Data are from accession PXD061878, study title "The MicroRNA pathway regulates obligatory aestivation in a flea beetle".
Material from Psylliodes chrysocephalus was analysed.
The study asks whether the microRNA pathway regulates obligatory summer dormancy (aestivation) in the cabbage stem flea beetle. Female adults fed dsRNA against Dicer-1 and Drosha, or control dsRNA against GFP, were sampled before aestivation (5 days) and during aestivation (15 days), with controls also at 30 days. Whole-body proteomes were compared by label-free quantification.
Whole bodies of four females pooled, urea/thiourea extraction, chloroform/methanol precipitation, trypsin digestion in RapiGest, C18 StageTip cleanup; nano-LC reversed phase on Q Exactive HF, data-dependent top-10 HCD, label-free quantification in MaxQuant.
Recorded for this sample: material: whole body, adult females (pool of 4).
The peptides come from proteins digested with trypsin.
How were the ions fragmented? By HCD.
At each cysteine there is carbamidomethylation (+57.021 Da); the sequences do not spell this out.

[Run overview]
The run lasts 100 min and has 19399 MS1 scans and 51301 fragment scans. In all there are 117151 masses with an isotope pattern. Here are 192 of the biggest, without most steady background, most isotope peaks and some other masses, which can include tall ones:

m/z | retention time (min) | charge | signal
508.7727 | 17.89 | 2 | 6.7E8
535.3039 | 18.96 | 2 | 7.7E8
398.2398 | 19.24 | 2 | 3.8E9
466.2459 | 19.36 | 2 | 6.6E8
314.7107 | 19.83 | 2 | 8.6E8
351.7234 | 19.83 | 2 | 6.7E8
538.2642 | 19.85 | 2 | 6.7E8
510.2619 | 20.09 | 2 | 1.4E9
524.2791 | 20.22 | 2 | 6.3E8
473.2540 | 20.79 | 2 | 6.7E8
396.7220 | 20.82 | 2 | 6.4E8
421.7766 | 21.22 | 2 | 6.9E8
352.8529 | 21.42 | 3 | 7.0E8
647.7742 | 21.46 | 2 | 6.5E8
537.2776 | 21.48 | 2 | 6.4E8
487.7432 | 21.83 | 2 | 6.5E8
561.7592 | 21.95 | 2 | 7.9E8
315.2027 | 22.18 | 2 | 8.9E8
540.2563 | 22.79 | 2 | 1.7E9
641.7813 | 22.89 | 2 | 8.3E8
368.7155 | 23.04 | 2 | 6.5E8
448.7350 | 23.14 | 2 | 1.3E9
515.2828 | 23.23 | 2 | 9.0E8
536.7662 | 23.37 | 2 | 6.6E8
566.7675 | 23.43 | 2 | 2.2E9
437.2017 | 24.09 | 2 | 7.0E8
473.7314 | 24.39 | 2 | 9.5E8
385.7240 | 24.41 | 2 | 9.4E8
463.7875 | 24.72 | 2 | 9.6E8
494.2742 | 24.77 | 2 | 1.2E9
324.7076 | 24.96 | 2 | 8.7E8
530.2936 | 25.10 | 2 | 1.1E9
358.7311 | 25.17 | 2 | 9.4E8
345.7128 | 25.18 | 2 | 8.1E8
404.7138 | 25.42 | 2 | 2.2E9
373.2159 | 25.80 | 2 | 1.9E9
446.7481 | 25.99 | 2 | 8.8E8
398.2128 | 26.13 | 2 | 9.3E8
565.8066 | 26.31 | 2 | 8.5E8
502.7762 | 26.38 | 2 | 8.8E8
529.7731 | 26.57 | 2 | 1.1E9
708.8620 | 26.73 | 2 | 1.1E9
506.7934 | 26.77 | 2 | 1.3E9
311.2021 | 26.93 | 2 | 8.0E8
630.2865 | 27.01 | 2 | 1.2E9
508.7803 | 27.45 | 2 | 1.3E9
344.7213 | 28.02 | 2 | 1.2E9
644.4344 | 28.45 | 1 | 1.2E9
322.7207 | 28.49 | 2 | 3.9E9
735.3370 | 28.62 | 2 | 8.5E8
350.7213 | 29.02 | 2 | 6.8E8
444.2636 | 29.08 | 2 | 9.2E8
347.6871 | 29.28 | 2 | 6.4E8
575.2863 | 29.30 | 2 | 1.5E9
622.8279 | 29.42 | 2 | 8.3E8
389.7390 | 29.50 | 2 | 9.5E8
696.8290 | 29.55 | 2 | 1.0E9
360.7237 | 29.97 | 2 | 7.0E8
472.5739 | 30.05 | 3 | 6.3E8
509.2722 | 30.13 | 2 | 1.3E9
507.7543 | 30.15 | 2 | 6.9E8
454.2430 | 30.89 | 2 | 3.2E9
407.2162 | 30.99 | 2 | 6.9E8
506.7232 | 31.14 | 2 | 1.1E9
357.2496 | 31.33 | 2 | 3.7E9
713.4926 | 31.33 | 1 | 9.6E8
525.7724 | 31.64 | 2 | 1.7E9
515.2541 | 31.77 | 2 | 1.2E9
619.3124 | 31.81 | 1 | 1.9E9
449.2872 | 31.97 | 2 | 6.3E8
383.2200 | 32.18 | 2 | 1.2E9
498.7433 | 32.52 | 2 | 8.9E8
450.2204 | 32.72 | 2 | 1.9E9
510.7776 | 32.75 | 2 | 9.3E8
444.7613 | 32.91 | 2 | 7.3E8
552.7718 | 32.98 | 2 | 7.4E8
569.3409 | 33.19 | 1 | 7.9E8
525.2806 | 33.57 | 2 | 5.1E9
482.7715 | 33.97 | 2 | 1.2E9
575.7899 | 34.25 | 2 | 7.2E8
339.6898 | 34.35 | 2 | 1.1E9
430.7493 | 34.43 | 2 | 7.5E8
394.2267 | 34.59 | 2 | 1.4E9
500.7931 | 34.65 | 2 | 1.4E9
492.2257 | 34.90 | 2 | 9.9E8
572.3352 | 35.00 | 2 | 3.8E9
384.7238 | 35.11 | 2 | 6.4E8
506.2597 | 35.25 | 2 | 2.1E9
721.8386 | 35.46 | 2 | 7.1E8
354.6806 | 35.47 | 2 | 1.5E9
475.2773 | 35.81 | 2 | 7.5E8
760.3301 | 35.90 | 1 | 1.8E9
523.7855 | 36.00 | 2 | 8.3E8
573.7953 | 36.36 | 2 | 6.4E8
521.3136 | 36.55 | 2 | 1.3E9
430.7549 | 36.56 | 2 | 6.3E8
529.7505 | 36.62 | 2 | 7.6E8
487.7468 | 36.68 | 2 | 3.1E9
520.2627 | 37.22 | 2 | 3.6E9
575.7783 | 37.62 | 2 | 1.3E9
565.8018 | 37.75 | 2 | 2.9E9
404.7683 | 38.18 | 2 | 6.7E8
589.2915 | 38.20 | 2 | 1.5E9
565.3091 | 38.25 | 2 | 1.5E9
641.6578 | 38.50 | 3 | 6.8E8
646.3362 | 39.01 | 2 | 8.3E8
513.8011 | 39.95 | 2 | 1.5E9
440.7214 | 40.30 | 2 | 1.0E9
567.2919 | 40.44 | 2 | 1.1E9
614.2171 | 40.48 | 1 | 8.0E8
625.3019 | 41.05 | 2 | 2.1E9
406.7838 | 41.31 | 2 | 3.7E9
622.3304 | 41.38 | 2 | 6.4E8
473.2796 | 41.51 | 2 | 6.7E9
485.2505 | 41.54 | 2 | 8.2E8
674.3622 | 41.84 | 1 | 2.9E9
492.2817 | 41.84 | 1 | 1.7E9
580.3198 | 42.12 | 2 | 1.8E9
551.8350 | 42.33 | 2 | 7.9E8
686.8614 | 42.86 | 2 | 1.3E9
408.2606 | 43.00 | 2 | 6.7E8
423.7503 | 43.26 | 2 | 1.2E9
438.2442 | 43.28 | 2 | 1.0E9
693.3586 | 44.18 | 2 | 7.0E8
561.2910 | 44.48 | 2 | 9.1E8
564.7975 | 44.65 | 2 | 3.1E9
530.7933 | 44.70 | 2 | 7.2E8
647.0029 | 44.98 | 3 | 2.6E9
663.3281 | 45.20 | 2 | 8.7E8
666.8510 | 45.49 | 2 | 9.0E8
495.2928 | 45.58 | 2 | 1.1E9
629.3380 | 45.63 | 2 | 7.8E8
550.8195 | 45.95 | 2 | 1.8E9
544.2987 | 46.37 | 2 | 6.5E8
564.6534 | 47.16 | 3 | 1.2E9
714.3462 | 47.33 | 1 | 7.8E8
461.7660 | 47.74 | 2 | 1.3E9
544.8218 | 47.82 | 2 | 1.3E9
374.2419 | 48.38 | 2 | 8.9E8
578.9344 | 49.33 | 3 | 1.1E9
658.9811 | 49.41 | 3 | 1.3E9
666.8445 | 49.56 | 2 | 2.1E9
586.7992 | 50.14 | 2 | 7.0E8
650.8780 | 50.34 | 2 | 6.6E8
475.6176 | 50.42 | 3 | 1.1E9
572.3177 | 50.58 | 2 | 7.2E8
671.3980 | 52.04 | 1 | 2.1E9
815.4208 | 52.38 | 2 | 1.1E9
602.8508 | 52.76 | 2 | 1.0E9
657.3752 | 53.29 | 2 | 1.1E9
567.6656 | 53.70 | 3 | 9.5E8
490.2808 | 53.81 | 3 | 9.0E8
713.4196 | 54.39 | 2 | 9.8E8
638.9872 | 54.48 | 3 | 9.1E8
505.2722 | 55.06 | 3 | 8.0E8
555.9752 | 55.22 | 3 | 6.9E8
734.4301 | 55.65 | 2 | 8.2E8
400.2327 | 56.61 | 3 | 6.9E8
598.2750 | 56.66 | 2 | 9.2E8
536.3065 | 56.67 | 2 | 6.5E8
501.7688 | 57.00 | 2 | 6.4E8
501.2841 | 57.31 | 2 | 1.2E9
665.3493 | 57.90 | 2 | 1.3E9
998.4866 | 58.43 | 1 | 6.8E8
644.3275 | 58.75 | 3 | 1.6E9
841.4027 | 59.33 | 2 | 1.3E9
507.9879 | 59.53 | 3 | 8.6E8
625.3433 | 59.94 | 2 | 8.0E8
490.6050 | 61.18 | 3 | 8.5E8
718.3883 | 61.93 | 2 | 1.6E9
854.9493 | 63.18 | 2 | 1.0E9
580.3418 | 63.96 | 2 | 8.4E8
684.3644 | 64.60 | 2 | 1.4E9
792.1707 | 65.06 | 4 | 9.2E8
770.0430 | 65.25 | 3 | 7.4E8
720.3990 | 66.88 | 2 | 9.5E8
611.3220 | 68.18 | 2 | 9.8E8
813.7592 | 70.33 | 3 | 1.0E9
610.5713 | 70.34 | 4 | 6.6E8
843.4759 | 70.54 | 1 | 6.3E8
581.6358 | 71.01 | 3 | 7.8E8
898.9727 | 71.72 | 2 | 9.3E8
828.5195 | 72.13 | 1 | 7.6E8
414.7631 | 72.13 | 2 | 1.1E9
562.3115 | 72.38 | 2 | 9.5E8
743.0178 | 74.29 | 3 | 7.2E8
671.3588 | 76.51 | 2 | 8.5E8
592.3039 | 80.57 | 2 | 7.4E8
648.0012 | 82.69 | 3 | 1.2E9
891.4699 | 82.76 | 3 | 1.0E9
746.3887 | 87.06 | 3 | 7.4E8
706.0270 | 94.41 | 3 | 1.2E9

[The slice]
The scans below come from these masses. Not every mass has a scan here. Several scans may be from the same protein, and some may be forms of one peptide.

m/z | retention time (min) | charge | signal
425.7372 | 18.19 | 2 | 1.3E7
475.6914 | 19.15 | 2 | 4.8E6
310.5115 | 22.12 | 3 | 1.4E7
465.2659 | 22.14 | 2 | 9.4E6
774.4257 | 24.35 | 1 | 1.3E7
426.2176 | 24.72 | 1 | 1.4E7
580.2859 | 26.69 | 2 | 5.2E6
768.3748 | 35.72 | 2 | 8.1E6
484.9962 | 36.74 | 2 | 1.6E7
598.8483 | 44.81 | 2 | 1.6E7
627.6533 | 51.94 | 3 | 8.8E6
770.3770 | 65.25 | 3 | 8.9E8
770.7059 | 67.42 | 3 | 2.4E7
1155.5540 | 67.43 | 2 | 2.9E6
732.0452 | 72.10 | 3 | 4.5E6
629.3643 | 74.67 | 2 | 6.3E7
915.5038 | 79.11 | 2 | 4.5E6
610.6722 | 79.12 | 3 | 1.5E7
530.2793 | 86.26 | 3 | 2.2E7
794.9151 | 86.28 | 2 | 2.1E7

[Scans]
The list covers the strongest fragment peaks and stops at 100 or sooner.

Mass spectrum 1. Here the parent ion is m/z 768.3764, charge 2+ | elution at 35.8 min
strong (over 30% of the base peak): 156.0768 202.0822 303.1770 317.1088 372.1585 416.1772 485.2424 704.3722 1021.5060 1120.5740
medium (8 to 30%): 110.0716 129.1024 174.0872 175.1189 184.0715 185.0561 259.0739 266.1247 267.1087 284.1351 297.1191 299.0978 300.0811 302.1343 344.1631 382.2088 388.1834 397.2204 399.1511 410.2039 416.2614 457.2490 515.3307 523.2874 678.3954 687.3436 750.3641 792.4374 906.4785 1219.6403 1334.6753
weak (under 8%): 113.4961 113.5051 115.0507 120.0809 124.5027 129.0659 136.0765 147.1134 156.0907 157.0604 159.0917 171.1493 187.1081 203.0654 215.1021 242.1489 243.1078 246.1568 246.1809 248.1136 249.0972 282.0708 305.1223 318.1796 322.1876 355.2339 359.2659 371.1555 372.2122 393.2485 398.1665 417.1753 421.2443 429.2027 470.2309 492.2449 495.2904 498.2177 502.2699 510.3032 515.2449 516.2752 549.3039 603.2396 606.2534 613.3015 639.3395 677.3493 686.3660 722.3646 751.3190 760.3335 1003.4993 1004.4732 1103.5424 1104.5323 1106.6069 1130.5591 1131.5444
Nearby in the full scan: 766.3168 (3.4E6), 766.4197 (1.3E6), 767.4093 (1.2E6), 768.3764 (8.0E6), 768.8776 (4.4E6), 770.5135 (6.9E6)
Peak assignments:
175.1189 y1
246.1568 y2
303.1770 y3
416.2614 y4
515.3307 y5
678.3954 y6
792.4374 y7
906.4785 y8
1021.5060 y9
1120.5740 y10
1219.6403 y11
1334.6753 y12
202.0822 b2
317.1088 b3
416.1772 b4
515.2449 b5
1003.4993 y9-H2O
1004.4732 y9-NH3
1103.5424 y10-NH3
184.0715 b2-H2O
185.0561 b2-NH3
299.0978 b3-H2O
300.0811 b3-NH3
398.1665 b4-H2O
399.1511 b4-NH3
498.2177 b5-NH3
174.0872 a2
388.1834 a4
129.0659 int. GA
187.1081 int. DV-CO
203.0654 int. SD
215.1021 int. DV
242.1489 int. LGA
302.1343 int. SDV
136.0765 immonium Y
Leading candidate: NSDVVDNNYVLGAR [0.99]

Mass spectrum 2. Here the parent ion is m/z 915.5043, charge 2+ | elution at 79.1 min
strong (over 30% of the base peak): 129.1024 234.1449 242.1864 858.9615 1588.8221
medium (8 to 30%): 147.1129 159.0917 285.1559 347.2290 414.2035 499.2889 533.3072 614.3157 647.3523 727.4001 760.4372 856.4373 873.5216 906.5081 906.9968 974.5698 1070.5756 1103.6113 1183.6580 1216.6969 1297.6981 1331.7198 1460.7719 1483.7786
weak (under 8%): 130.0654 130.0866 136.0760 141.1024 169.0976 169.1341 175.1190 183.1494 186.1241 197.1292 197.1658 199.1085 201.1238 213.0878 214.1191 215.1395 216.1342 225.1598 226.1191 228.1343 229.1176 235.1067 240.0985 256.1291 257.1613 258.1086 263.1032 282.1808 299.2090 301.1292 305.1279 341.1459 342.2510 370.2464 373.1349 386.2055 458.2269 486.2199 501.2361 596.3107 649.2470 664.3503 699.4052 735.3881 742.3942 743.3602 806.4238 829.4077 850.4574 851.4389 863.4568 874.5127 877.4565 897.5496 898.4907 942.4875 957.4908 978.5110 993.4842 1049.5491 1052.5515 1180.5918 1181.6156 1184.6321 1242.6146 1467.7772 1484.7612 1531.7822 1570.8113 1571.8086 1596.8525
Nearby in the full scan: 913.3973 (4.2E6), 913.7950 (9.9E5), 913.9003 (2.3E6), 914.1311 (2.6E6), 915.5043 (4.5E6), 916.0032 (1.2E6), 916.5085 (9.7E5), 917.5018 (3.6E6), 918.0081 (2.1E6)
Peak assignments:
147.1129 y1
234.1449 y2
347.2290 y3
533.3072 y4
647.3523 y5
760.4372 y6
873.5216 y7
974.5698 y8
1103.6113 y9
1216.6969 y10
1331.7198 y11
1460.7719 y12
1588.8221 y14
858.9615 y15²⁺
242.1864 b2
299.2090 b3
370.2464 b4
499.2889 b5
614.3157 b6
727.4001 b7
856.4373 b8
957.4908 b9
1070.5756 b10
1183.6580 b11
1297.6981 b12
1483.7786 b13
742.3942 b13²⁺
1596.8525 b14
129.1024 y1-H2O
130.0866 y1-NH3
216.1342 y2-H2O
1570.8113 y14-H2O
1571.8086 y14-NH3
850.4574 y15-NH3²⁺
225.1598 b2-NH3
282.1808 b3-NH3
596.3107 b6-H2O
342.2510 a4
699.4052 a7
906.5081 precursor-H2O²⁺
906.9968 precursor-NH3²⁺
186.1241 int. KG
197.1292 int. TL-H2O
201.1238 int. LS
215.1395 int. TL
228.1343 int. LN
229.1176 int. DI
240.0985 int. GAE-H2O
257.1613 int. KGA
258.1086 int. GAE
301.1292 int. NW
373.1349 int. GAED
386.2055 int. KGAE
159.0917 immonium W
Leading candidate: LKGAEDIETLLNWLSK [0.99]

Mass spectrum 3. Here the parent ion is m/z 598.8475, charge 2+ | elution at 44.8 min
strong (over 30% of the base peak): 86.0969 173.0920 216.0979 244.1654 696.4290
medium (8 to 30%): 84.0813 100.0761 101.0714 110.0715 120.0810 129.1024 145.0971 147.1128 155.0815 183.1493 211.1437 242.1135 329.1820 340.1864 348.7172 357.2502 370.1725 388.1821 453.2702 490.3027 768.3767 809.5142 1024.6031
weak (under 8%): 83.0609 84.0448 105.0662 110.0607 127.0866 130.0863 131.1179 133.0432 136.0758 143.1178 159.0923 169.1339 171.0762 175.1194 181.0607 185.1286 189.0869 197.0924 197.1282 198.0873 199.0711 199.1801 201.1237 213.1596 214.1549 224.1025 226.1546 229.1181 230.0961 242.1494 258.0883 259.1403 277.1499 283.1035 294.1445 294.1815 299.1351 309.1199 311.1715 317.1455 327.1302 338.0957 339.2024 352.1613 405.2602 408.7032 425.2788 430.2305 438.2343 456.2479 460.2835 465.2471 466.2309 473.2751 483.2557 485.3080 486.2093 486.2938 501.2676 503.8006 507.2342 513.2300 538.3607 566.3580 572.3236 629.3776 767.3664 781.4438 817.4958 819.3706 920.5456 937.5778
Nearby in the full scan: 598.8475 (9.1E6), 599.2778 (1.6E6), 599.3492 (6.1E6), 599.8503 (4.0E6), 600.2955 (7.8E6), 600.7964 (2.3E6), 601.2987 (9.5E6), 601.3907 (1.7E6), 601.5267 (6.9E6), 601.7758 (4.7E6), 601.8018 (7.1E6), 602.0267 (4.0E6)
Peak assignments:
147.1128 y1
244.1654 y2
357.2502 y3
486.2938 y4
696.4290 y6
348.7172 y6²⁺
809.5142 y7
405.2602 y7²⁺
937.5778 y8
1024.6031 y9
173.0920 b2
388.1821 b4
501.2676 b5
129.1024 y1-H2O
130.0863 y1-NH3
226.1546 y2-H2O
920.5456 y8-NH3
460.2835 y8-H2O²⁺
503.8006 y9-H2O²⁺
155.0815 b2-H2O
242.1135 b3-H2O
370.1725 b4-H2O
483.2557 b5-H2O
145.0971 a2
473.2751 a5
171.0762 int. TS-H2O
183.1493 int. LP-CO
189.0869 int. TS
198.0873 int. SQ-H2O
211.1437 int. LP
214.1549 int. QL-CO
216.0979 int. SQ
242.1494 int. QL
299.1351 int. TSQ-H2O
311.1715 int. SQL-H2O
317.1455 int. TSQ
329.1820 int. SQL
339.2024 int. QLP
340.1864 int. PIE
430.2305 int. TSQL
453.2702 int. LPIE
84.0448 immonium E-H2O
84.0813 immonium K-NH3
86.0969 immonium L/I
101.0714 immonium Q
Leading candidate: ATSQLPIELPK [0.99]

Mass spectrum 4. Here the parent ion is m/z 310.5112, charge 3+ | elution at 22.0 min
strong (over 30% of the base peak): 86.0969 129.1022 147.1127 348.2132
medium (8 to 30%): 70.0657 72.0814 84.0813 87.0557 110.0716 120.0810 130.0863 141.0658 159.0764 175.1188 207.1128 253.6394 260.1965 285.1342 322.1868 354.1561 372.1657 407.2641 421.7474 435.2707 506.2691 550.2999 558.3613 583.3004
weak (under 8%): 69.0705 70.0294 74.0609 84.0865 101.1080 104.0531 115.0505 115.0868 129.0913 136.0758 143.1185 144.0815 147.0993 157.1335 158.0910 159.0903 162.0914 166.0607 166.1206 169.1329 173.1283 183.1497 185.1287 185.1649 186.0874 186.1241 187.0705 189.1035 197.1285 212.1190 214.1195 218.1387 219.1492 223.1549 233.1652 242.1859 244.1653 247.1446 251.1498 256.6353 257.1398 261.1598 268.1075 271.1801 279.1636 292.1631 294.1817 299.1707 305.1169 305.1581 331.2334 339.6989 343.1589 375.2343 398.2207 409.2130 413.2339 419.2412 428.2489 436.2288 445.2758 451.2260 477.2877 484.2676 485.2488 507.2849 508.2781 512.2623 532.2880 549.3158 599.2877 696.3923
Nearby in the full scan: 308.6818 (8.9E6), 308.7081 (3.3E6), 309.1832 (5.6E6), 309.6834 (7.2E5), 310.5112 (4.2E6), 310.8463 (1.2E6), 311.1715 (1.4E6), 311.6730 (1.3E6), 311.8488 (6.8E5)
Peak assignments:
147.1127 y1
74.0609 y1²⁺
260.1965 y2
331.2334 y3
166.1206 y3²⁺
445.2758 y4
558.3613 y5
348.2132 y6²⁺
421.7474 y7²⁺
372.1657 b3
485.2488 b4
599.2877 b5
129.1022 y1-H2O
130.0863 y1-NH3
242.1859 y2-H2O
428.2489 y4-NH3
339.6989 y6-NH3²⁺
413.2339 y7-NH3²⁺
354.1561 b3-H2O
207.1128 a2
157.1335 int. AI-CO
158.0910 int. NA-CO
185.1287 int. AI
186.0874 int. NA
223.1549 int. HI-CO
251.1498 int. HI
257.1398 int. FH-CO
285.1342 int. FH
299.1707 int. INA
398.2207 int. FHI
436.2288 int. HINA
512.2623 int. FHIN
84.0813 immonium K-NH3
86.0969 immonium L/I
87.0557 immonium N
101.1080 immonium K
110.0716 immonium H
120.0810 immonium F
Leading candidate: SFHINAIK [0.99]

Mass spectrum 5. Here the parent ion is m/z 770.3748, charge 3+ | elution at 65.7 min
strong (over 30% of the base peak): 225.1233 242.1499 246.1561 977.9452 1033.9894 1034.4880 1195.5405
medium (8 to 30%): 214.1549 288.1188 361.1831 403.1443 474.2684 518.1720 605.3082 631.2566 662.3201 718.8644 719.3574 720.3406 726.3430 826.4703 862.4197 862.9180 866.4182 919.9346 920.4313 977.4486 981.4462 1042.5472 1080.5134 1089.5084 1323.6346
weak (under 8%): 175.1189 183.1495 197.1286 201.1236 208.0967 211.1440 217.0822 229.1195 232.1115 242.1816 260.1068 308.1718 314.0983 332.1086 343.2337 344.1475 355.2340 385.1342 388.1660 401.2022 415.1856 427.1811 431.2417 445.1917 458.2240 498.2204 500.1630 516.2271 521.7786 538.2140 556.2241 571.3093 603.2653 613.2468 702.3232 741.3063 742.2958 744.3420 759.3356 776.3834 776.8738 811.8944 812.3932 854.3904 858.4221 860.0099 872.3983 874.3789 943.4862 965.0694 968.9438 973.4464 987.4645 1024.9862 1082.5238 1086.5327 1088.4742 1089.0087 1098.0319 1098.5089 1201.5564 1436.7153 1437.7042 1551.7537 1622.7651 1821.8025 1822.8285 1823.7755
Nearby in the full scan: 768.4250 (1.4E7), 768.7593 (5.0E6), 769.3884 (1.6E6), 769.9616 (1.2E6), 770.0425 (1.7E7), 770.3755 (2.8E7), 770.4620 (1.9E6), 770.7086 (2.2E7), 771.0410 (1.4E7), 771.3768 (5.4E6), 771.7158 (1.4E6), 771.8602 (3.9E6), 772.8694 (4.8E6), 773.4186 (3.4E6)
Peak assignments: none
Leading candidate: no peptide assigned

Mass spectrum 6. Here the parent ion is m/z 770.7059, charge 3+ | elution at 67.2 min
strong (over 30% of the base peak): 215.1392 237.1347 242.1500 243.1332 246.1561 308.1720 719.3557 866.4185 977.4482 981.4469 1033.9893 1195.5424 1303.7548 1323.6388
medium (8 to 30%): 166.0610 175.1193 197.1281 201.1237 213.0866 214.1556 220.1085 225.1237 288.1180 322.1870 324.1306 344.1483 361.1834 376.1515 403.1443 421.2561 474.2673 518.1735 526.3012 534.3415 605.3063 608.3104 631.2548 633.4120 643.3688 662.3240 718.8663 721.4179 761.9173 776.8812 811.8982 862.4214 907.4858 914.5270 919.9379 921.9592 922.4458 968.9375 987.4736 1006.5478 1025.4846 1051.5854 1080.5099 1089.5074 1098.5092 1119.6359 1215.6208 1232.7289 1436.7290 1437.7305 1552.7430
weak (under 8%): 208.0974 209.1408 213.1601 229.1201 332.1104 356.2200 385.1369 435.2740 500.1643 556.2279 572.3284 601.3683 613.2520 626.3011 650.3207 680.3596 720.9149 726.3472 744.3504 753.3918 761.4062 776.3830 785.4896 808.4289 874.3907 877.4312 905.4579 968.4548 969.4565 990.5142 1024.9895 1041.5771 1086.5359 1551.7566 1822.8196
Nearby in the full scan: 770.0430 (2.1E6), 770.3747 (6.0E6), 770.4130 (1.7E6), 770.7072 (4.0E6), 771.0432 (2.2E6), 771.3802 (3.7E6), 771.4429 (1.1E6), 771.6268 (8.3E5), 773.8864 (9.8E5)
Peak assignments: none
Leading candidate: unassigned

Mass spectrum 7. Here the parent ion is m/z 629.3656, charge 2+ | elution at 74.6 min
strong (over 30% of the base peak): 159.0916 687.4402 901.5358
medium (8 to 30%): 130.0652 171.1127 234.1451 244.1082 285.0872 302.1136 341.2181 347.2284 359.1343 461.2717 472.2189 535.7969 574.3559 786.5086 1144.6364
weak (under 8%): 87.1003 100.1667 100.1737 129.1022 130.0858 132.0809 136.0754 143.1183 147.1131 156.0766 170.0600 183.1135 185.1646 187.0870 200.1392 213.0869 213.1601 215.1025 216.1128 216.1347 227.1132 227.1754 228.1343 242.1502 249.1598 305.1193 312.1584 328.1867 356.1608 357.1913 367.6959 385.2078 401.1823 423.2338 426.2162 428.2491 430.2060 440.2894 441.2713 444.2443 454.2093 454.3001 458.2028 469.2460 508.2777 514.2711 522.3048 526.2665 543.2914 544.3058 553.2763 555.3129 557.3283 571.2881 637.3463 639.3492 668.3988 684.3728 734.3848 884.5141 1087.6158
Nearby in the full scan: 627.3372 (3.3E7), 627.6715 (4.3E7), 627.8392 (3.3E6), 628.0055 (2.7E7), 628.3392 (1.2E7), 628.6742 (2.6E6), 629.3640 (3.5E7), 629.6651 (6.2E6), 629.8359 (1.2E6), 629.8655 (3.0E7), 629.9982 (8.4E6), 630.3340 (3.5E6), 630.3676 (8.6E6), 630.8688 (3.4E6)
Peak assignments:
147.1131 y1
234.1451 y2
347.2284 y3
461.2717 y4
574.3559 y5
687.4402 y6
786.5086 y7
901.5358 y8
1087.6158 y9
544.3058 y9²⁺
1144.6364 y10
171.1127 b2
357.1913 b3
472.2189 b4
571.2881 b5
684.3728 b6
129.1022 y1-H2O
130.0858 y1-NH3
216.1347 y2-H2O
444.2443 y4-NH3
557.3283 y5-NH3
884.5141 y8-NH3
535.7969 y9-NH3²⁺
454.2093 b4-H2O
553.2763 b5-H2O
143.1183 a2
543.2914 a5
185.1646 int. VI-CO
200.1392 int. IN-CO
213.1601 int. VI
215.1025 int. DV
216.1128 int. GW-CO
227.1754 int. II
228.1343 int. IN
244.1082 int. GW
302.1136 int. WD
328.1867 int. DVI
341.2181 int. IIN
359.1343 int. GWD
401.1823 int. WDV
428.2491 int. INLS
440.2894 int. VIIN
441.2713 int. DVII
454.3001 int. IINL
458.2028 int. GWDV
159.0916 immonium W
Leading candidate: LGWDVIINLSK [0.99]

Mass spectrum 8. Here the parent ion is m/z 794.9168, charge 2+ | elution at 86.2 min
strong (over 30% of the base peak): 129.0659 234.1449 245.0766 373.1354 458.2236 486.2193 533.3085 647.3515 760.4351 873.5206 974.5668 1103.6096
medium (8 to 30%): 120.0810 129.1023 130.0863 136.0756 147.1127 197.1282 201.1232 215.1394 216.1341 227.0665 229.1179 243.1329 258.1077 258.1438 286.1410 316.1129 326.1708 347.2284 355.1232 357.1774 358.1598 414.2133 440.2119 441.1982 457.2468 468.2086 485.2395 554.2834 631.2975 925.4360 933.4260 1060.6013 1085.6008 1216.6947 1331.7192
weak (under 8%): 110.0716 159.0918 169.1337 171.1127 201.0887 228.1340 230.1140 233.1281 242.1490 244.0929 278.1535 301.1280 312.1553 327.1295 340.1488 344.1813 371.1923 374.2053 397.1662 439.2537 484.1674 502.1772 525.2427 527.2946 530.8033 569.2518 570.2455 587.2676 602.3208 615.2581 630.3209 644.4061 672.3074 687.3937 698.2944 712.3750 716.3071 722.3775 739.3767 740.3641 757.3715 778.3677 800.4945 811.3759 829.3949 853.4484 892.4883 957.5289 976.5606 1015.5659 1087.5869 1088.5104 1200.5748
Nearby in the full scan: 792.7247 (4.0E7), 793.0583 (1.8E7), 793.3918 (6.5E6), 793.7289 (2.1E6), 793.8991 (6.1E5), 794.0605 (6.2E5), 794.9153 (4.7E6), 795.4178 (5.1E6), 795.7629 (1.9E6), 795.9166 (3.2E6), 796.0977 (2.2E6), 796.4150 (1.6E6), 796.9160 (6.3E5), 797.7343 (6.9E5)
Relative to scan 2, this peptide measures about 241.17 Da lighter. Shared peaks include scan 2's y4, y5, y6, y7, y8, y9, y10 and y11. Shifted by that mass: scan 2's b4 to 129.0659 (b2 here), b5 to 258.1077 (b3 here), b6 to 373.1354 (b4 here), b7 to 486.2193 (b5 here), b8 to 615.2581 (b6 here).
Peak assignments:
147.1127 y1
234.1449 y2
347.2284 y3
533.3085 y4
647.3515 y5
760.4351 y6
873.5206 y7
974.5668 y8
1103.6096 y9
1216.6947 y10
1331.7192 y11
129.0659 b2
258.1077 b3
373.1354 b4
486.2193 b5
615.2581 b6
716.3071 b7
829.3949 b8
129.1023 y1-H2O
130.0863 y1-NH3
216.1341 y2-H2O
630.3209 y5-NH3
1085.6008 y9-H2O
722.3775 y12-NH3²⁺
355.1232 b4-H2O
468.2086 b5-H2O
698.2944 b7-H2O
811.3759 b8-H2O
230.1140 a3
458.2236 a5
587.2676 a6
197.1282 int. TL-H2O
201.0887 int. AE
201.1232 int. LS
215.1394 int. TL
227.0665 int. ED-H2O
228.1340 int. LN
229.1179 int. DI
243.1329 int. IE
245.0766 int. ED
301.1280 int. NW
316.1129 int. AED
326.1708 int. IET-H2O
340.1488 int. EDI-H2O
344.1813 int. IET
358.1598 int. EDI
414.2133 int. LNW
527.2946 int. LLNW
159.0918 immonium W
Leading candidate: GAEDIETLLNWLSK [0.99]

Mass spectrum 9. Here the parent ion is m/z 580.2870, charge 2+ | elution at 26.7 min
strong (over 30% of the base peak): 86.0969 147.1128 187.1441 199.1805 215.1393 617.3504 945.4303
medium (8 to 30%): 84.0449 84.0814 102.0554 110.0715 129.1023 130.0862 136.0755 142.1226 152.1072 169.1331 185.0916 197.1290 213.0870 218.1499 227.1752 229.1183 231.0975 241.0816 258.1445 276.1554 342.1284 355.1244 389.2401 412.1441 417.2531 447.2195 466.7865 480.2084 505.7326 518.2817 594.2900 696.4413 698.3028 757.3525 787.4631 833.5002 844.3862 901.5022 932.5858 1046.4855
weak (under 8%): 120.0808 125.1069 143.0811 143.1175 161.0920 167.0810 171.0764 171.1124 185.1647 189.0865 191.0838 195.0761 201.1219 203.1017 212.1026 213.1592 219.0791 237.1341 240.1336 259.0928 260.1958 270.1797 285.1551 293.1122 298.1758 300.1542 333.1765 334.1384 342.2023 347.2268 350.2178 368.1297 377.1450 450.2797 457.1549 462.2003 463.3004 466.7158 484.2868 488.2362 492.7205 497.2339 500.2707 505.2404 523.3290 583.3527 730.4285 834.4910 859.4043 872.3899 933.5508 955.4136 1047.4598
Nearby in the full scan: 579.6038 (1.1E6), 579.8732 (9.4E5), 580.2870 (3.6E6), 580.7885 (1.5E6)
Peak assignments:
147.1128 y1
218.1499 y2
333.1765 y3
447.2195 y4
594.2900 y5
757.3525 y6
844.3862 y7
945.4303 y8
1046.4855 y9
215.1393 b2
129.1023 y1-H2O
130.0862 y1-NH3
201.1219 y2-NH3
197.1290 b2-H2O
298.1758 b3-H2O
187.1441 a2
377.1450 int. FND
84.0814 immonium K-NH3
86.0969 immonium L/I
120.0808 immonium F
136.0755 immonium Y
Leading candidate: LTTSYFNDAK [0.99]
Another precursor seems to contribute: LIVHLVHSLK [z=2] - b2 227.1752, y2 260.1958, y3 347.2268, b4 463.3004, y4 484.2868, y5 583.3527, y6 696.4413, y7 833.5002

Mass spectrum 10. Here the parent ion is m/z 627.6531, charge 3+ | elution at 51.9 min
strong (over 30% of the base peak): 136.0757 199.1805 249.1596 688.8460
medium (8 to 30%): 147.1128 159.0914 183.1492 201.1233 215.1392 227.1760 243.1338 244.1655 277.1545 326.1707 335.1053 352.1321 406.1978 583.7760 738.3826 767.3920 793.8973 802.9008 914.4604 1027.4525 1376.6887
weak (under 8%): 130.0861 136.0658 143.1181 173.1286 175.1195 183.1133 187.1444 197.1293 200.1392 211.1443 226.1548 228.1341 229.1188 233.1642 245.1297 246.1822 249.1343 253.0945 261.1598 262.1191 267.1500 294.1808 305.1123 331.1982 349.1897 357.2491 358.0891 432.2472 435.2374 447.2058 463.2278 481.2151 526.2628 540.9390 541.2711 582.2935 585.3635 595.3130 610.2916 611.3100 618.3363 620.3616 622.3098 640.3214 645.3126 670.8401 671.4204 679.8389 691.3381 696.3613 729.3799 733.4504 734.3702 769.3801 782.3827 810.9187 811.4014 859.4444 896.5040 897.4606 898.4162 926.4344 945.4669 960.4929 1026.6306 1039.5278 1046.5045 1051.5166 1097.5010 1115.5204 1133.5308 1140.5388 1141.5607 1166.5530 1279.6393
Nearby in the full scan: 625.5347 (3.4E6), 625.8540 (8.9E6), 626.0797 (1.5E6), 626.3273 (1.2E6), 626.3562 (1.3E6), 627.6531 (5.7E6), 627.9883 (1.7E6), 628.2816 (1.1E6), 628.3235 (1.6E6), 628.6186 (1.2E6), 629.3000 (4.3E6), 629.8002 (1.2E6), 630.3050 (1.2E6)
Peak assignments:
147.1128 y1
244.1655 y2
331.1982 y3
432.2472 y4
595.3130 y5
696.3613 y6
767.3920 y7
914.4604 y8
1051.5166 y9
526.2628 y9²⁺
1166.5530 y10
583.7760 y10²⁺
1279.6393 y11
640.3214 y11²⁺
1376.6887 y12
688.8460 y12²⁺
738.3826 y13²⁺
802.9008 y14²⁺
859.4444 y15²⁺
277.1545 b2
406.1978 b3
130.0861 y1-NH3
226.1548 y2-H2O
679.8389 y12-H2O²⁺
729.3799 y13-H2O²⁺
793.8973 y14-H2O²⁺
249.1596 a2
183.1492 int. PL-CO
197.1293 int. VP
201.1233 int. EV-CO
211.1443 int. PL
215.1392 int. IE-CO
229.1188 int. EV
243.1338 int. IE
253.0945 int. DH
326.1707 int. EVP
463.2278 int. PLDH
136.0757 immonium Y
Leading candidate: YIEVPLDHFATYTSPK [0.99]

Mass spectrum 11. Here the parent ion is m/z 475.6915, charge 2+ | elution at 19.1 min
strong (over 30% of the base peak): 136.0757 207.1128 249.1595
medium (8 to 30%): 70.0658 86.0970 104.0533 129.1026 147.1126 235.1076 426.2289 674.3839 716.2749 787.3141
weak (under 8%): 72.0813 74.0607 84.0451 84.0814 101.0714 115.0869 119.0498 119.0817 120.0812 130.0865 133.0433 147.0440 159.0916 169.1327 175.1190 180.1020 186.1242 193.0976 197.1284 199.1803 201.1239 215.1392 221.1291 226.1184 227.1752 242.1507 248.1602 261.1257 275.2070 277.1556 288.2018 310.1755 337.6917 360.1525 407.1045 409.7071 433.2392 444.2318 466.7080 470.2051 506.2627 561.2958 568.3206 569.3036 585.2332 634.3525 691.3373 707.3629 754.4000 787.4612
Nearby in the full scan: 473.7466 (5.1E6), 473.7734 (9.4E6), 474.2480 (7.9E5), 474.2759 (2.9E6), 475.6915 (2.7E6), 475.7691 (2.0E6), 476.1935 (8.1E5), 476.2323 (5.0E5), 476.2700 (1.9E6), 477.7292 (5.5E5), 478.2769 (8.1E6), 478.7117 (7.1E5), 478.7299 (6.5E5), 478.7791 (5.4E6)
Peak assignments:
147.1126 y1
310.1755 y2
470.2051 y3
585.2332 y4
716.2749 y5
787.3141 y6
235.1076 b2
129.1026 y1-H2O
130.0865 y1-NH3
207.1128 a2
407.1045 int. MDC
84.0814 immonium K-NH3
104.0533 immonium M
133.0433 immonium C(cam)
136.0757 immonium Y
Leading candidate: YAMDCYK [0.99]

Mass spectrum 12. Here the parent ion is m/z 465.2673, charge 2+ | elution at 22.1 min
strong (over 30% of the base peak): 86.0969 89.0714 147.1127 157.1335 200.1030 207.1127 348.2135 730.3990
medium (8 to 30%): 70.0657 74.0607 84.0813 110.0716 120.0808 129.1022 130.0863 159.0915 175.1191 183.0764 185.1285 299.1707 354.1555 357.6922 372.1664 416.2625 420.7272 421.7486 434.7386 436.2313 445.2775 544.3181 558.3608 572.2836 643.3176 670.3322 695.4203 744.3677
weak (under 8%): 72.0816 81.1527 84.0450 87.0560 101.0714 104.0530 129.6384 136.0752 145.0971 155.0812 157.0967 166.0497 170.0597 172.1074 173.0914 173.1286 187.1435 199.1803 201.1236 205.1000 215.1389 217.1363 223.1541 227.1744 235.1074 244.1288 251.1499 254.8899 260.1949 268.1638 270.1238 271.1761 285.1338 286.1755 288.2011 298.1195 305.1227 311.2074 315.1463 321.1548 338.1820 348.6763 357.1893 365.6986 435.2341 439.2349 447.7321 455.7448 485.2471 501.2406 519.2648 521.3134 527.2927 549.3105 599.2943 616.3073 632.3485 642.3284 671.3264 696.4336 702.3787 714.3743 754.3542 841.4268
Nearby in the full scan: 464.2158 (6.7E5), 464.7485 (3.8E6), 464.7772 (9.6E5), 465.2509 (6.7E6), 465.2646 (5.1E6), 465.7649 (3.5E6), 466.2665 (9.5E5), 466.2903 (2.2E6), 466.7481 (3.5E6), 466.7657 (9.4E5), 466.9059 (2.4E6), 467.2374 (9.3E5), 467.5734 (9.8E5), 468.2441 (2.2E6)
Same neutral mass as scan 4, in a different charge state and at about the same time. Recurring here: that scan's b4, b5, y1, y2, y4, y5, y6²⁺ and y7²⁺.
Peak assignments:
147.1127 y1
260.1949 y2
445.2775 y4
558.3608 y5
695.4203 y6
348.2135 y6²⁺
421.7486 y7²⁺
235.1074 b2
372.1664 b3
485.2471 b4
599.2943 b5
670.3322 b6
129.1022 y1-H2O
130.0863 y1-NH3
354.1555 b3-H2O
207.1127 a2
299.1707 int. INA
436.2313 int. HINA
84.0813 immonium K-NH3
86.0969 immonium L/I
87.0560 immonium N
110.0716 immonium H
120.0808 immonium F
Leading candidate: SFHINAIK [0.90]

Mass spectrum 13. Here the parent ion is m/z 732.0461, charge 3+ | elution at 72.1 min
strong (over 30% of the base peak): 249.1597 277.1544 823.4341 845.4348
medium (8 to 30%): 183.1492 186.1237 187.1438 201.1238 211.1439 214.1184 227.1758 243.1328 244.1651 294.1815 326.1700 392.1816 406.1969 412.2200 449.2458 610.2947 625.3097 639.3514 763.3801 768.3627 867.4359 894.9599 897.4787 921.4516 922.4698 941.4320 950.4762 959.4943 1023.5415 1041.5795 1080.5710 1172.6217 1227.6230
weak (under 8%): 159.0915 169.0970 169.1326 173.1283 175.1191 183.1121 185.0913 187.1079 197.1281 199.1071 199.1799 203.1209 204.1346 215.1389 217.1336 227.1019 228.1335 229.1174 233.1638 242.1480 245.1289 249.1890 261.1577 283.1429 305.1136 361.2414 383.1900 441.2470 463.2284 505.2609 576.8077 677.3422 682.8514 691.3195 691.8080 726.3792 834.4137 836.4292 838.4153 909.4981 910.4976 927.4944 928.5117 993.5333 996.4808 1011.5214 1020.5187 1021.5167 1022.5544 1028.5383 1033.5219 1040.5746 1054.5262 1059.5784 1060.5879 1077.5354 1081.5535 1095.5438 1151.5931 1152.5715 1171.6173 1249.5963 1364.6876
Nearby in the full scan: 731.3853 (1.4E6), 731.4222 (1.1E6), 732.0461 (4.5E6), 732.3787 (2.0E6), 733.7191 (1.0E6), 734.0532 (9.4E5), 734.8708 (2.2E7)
Peak assignments:
294.1815 y2
441.2470 y3
639.3514 y5
726.3792 y6
823.4341 y7
412.2200 y7²⁺
993.5333 y9
1080.5710 y10
1227.6230 y11
1364.6876 y12
682.8514 y12²⁺
845.4348 y15²⁺
894.9599 y16²⁺
959.4943 y17²⁺
277.1544 b2
406.1969 b3
505.2609 b4
836.4292 y15-H2O²⁺
950.4762 y17-H2O²⁺
677.3422 b12-H2O²⁺
249.1597 a2
169.1326 int. VP-CO
183.1492 int. PL-CO
185.0913 int. PS
197.1281 int. VP
199.1071 int. PT
201.1238 int. EV-CO
211.1439 int. PL
215.1389 int. IE-CO
229.1174 int. EV
243.1328 int. IE
326.1700 int. EVP
383.1900 int. PSPT
463.2284 int. PLDH
610.2947 int. PLDHF
Leading candidate: YIEVPLDHFSAVPSPTFFK [0.99]

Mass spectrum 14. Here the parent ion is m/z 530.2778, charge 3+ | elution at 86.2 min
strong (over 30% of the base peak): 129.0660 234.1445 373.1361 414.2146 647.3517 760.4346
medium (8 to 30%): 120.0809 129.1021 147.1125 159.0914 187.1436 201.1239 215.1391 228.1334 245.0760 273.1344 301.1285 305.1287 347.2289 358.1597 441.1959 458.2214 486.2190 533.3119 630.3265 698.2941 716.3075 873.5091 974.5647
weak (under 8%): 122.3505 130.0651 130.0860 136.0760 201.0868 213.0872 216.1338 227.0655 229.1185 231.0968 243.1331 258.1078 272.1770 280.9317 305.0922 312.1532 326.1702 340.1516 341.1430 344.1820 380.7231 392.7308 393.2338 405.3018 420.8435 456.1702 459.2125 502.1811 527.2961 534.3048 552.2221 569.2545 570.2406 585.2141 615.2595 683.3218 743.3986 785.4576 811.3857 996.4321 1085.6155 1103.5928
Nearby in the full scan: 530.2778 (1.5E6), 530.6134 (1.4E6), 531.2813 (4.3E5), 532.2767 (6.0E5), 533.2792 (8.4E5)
The same neutral mass as scan 8, in a different charge state and at about the same time. Shared peaks include that scan's y1, y2, y3, y4, y5, y6, y7 and y8.
Peak assignments:
147.1125 y1
234.1445 y2
347.2289 y3
533.3119 y4
647.3517 y5
760.4346 y6
380.7231 y6²⁺
873.5091 y7
974.5647 y8
129.0660 b2
258.1078 b3
373.1361 b4
486.2190 b5
615.2595 b6
716.3075 b7
129.1021 y1-H2O
130.0860 y1-NH3
216.1338 y2-H2O
630.3265 y5-NH3
743.3986 y6-NH3
698.2941 b7-H2O
811.3857 b8-H2O
458.2214 a5
187.1436 int. TL-CO
201.0868 int. AE
201.1239 int. LS
213.0872 int. ET-H2O
215.1391 int. TL
227.0655 int. ED-H2O
228.1334 int. LN
229.1185 int. DI
231.0968 int. ET
243.1331 int. IE
245.0760 int. ED
273.1344 int. NW-CO
301.1285 int. NW
326.1702 int. IET-H2O
340.1516 int. EDI-H2O
344.1820 int. IET
358.1597 int. EDI
414.2146 int. LNW
527.2961 int. LLNW
159.0914 immonium W
Leading candidate: GAEDIETLLNWLSK [0.99]

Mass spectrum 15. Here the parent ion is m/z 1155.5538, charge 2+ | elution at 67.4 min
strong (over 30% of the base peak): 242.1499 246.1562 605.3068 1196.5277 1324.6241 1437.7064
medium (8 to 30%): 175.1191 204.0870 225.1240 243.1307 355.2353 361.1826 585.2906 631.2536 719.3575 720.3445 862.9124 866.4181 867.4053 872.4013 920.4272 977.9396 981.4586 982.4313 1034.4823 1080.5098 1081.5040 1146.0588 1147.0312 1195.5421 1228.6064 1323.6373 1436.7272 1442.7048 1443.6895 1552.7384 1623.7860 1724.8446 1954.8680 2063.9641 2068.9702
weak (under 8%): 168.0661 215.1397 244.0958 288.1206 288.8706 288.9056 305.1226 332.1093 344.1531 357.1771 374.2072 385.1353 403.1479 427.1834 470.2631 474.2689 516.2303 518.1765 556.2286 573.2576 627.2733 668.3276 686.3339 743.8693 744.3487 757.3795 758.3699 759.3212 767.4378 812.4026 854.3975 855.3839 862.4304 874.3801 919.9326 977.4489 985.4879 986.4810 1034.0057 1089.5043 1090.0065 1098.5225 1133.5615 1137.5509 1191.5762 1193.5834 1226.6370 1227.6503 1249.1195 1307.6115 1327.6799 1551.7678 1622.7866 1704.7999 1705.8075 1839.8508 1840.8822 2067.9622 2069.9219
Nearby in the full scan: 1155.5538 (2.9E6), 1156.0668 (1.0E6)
Peak assignments: none
Leading candidate: unassigned

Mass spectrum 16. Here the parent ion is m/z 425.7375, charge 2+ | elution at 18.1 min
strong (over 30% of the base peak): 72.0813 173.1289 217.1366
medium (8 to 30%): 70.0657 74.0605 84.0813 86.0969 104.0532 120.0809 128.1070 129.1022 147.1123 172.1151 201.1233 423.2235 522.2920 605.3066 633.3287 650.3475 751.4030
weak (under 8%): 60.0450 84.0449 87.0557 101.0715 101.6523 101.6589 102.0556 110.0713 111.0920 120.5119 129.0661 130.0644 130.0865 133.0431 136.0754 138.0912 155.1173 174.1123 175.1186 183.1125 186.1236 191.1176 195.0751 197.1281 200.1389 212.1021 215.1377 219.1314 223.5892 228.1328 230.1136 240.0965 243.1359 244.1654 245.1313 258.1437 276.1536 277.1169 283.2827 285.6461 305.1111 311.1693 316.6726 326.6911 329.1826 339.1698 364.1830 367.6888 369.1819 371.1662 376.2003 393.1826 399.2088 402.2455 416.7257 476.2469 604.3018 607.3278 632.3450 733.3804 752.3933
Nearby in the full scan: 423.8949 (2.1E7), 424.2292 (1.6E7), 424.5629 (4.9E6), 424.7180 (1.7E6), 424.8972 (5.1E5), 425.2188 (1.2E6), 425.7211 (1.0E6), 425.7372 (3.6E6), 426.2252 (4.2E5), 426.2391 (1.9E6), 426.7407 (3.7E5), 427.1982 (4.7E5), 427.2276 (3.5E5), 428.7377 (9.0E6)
Peak assignments:
147.1123 y1
276.1536 y2
423.2235 y3
522.2920 y4
650.3475 y5
751.4030 y6
376.2003 y6²⁺
201.1233 b2
329.1826 b3
129.1022 y1-H2O
130.0865 y1-NH3
258.1437 y2-H2O
632.3450 y5-H2O
633.3287 y5-NH3
316.6726 y5-H2O²⁺
733.3804 y6-H2O
367.6888 y6-NH3²⁺
183.1125 b2-H2O
311.1693 b3-H2O
173.1289 a2
416.7257 precursor-H2O²⁺
200.1389 int. QV-CO
212.1021 int. TQ-H2O
228.1328 int. QV
230.1136 int. TQ
277.1169 int. FE
476.2469 int. TQVF
72.0813 immonium V
74.0605 immonium T
84.0449 immonium E-H2O
84.0813 immonium K-NH3
101.0715 immonium Q
102.0556 immonium E
120.0809 immonium F
Leading candidate: VTQVFEK [0.99]

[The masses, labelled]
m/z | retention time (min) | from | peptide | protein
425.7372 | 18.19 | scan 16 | VTQVFEK | Lysosomal Pro-X carboxypeptidase (A0A9P0CNG3)
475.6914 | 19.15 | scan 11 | YAMDCYK | Lysosomal Pro-X carboxypeptidase (A0A9P0CNG3)
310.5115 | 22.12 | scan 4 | SFHINAIK | Lysosomal Pro-X carboxypeptidase (A0A9P0CNG3)
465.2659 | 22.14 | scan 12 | SFHINAIK | Lysosomal Pro-X carboxypeptidase (A0A9P0CNG3)
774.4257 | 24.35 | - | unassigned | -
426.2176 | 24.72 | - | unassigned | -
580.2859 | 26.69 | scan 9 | LTTSYFNDAK | Lysosomal Pro-X carboxypeptidase (A0A9P0CNG3)
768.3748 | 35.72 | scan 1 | NSDVVDNNYVLGAR | a variant or close relative of Lysosomal Pro-X carboxypeptidase (A0A9P0CNG3)
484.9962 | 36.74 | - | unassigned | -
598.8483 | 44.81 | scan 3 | ATSQLPIELPK | MICOS complex subunit MIC13 (A0A9P0GE48)
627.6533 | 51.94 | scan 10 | YIEVPLDHFATYTSPK | Lysosomal Pro-X carboxypeptidase (A0A9P0CNG3)
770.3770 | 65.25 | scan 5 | unassigned | -
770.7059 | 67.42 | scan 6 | unassigned | -
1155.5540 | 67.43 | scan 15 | unassigned | -
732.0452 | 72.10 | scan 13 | YIEVPLDHFSAVPSPTFFK | a variant or close relative of Lysosomal Pro-X carboxypeptidase (A0A9P0CNG3)
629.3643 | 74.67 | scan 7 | LGWDVIINLSK | Lysosomal Pro-X carboxypeptidase (A0A9P0CNG3)
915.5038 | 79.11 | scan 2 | LKGAEDIETLLNWLSK | Lysosomal Pro-X carboxypeptidase (A0A9P0CNG3)
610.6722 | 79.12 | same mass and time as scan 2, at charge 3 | LKGAEDIETLLNWLSK | Lysosomal Pro-X carboxypeptidase (A0A9P0CNG3)
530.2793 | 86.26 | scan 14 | GAEDIETLLNWLSK | Lysosomal Pro-X carboxypeptidase (A0A9P0CNG3)
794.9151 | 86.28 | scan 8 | GAEDIETLLNWLSK | Lysosomal Pro-X carboxypeptidase (A0A9P0CNG3)

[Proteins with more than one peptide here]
- Scans 1, 2, 4, 7, 8, 9, 10, 11, 12, 13, 14 and 16: 10 peptides of Lysosomal Pro-X carboxypeptidase (PSYICH_LOCUS4992, A0A9P0CNG3) or of its close relatives.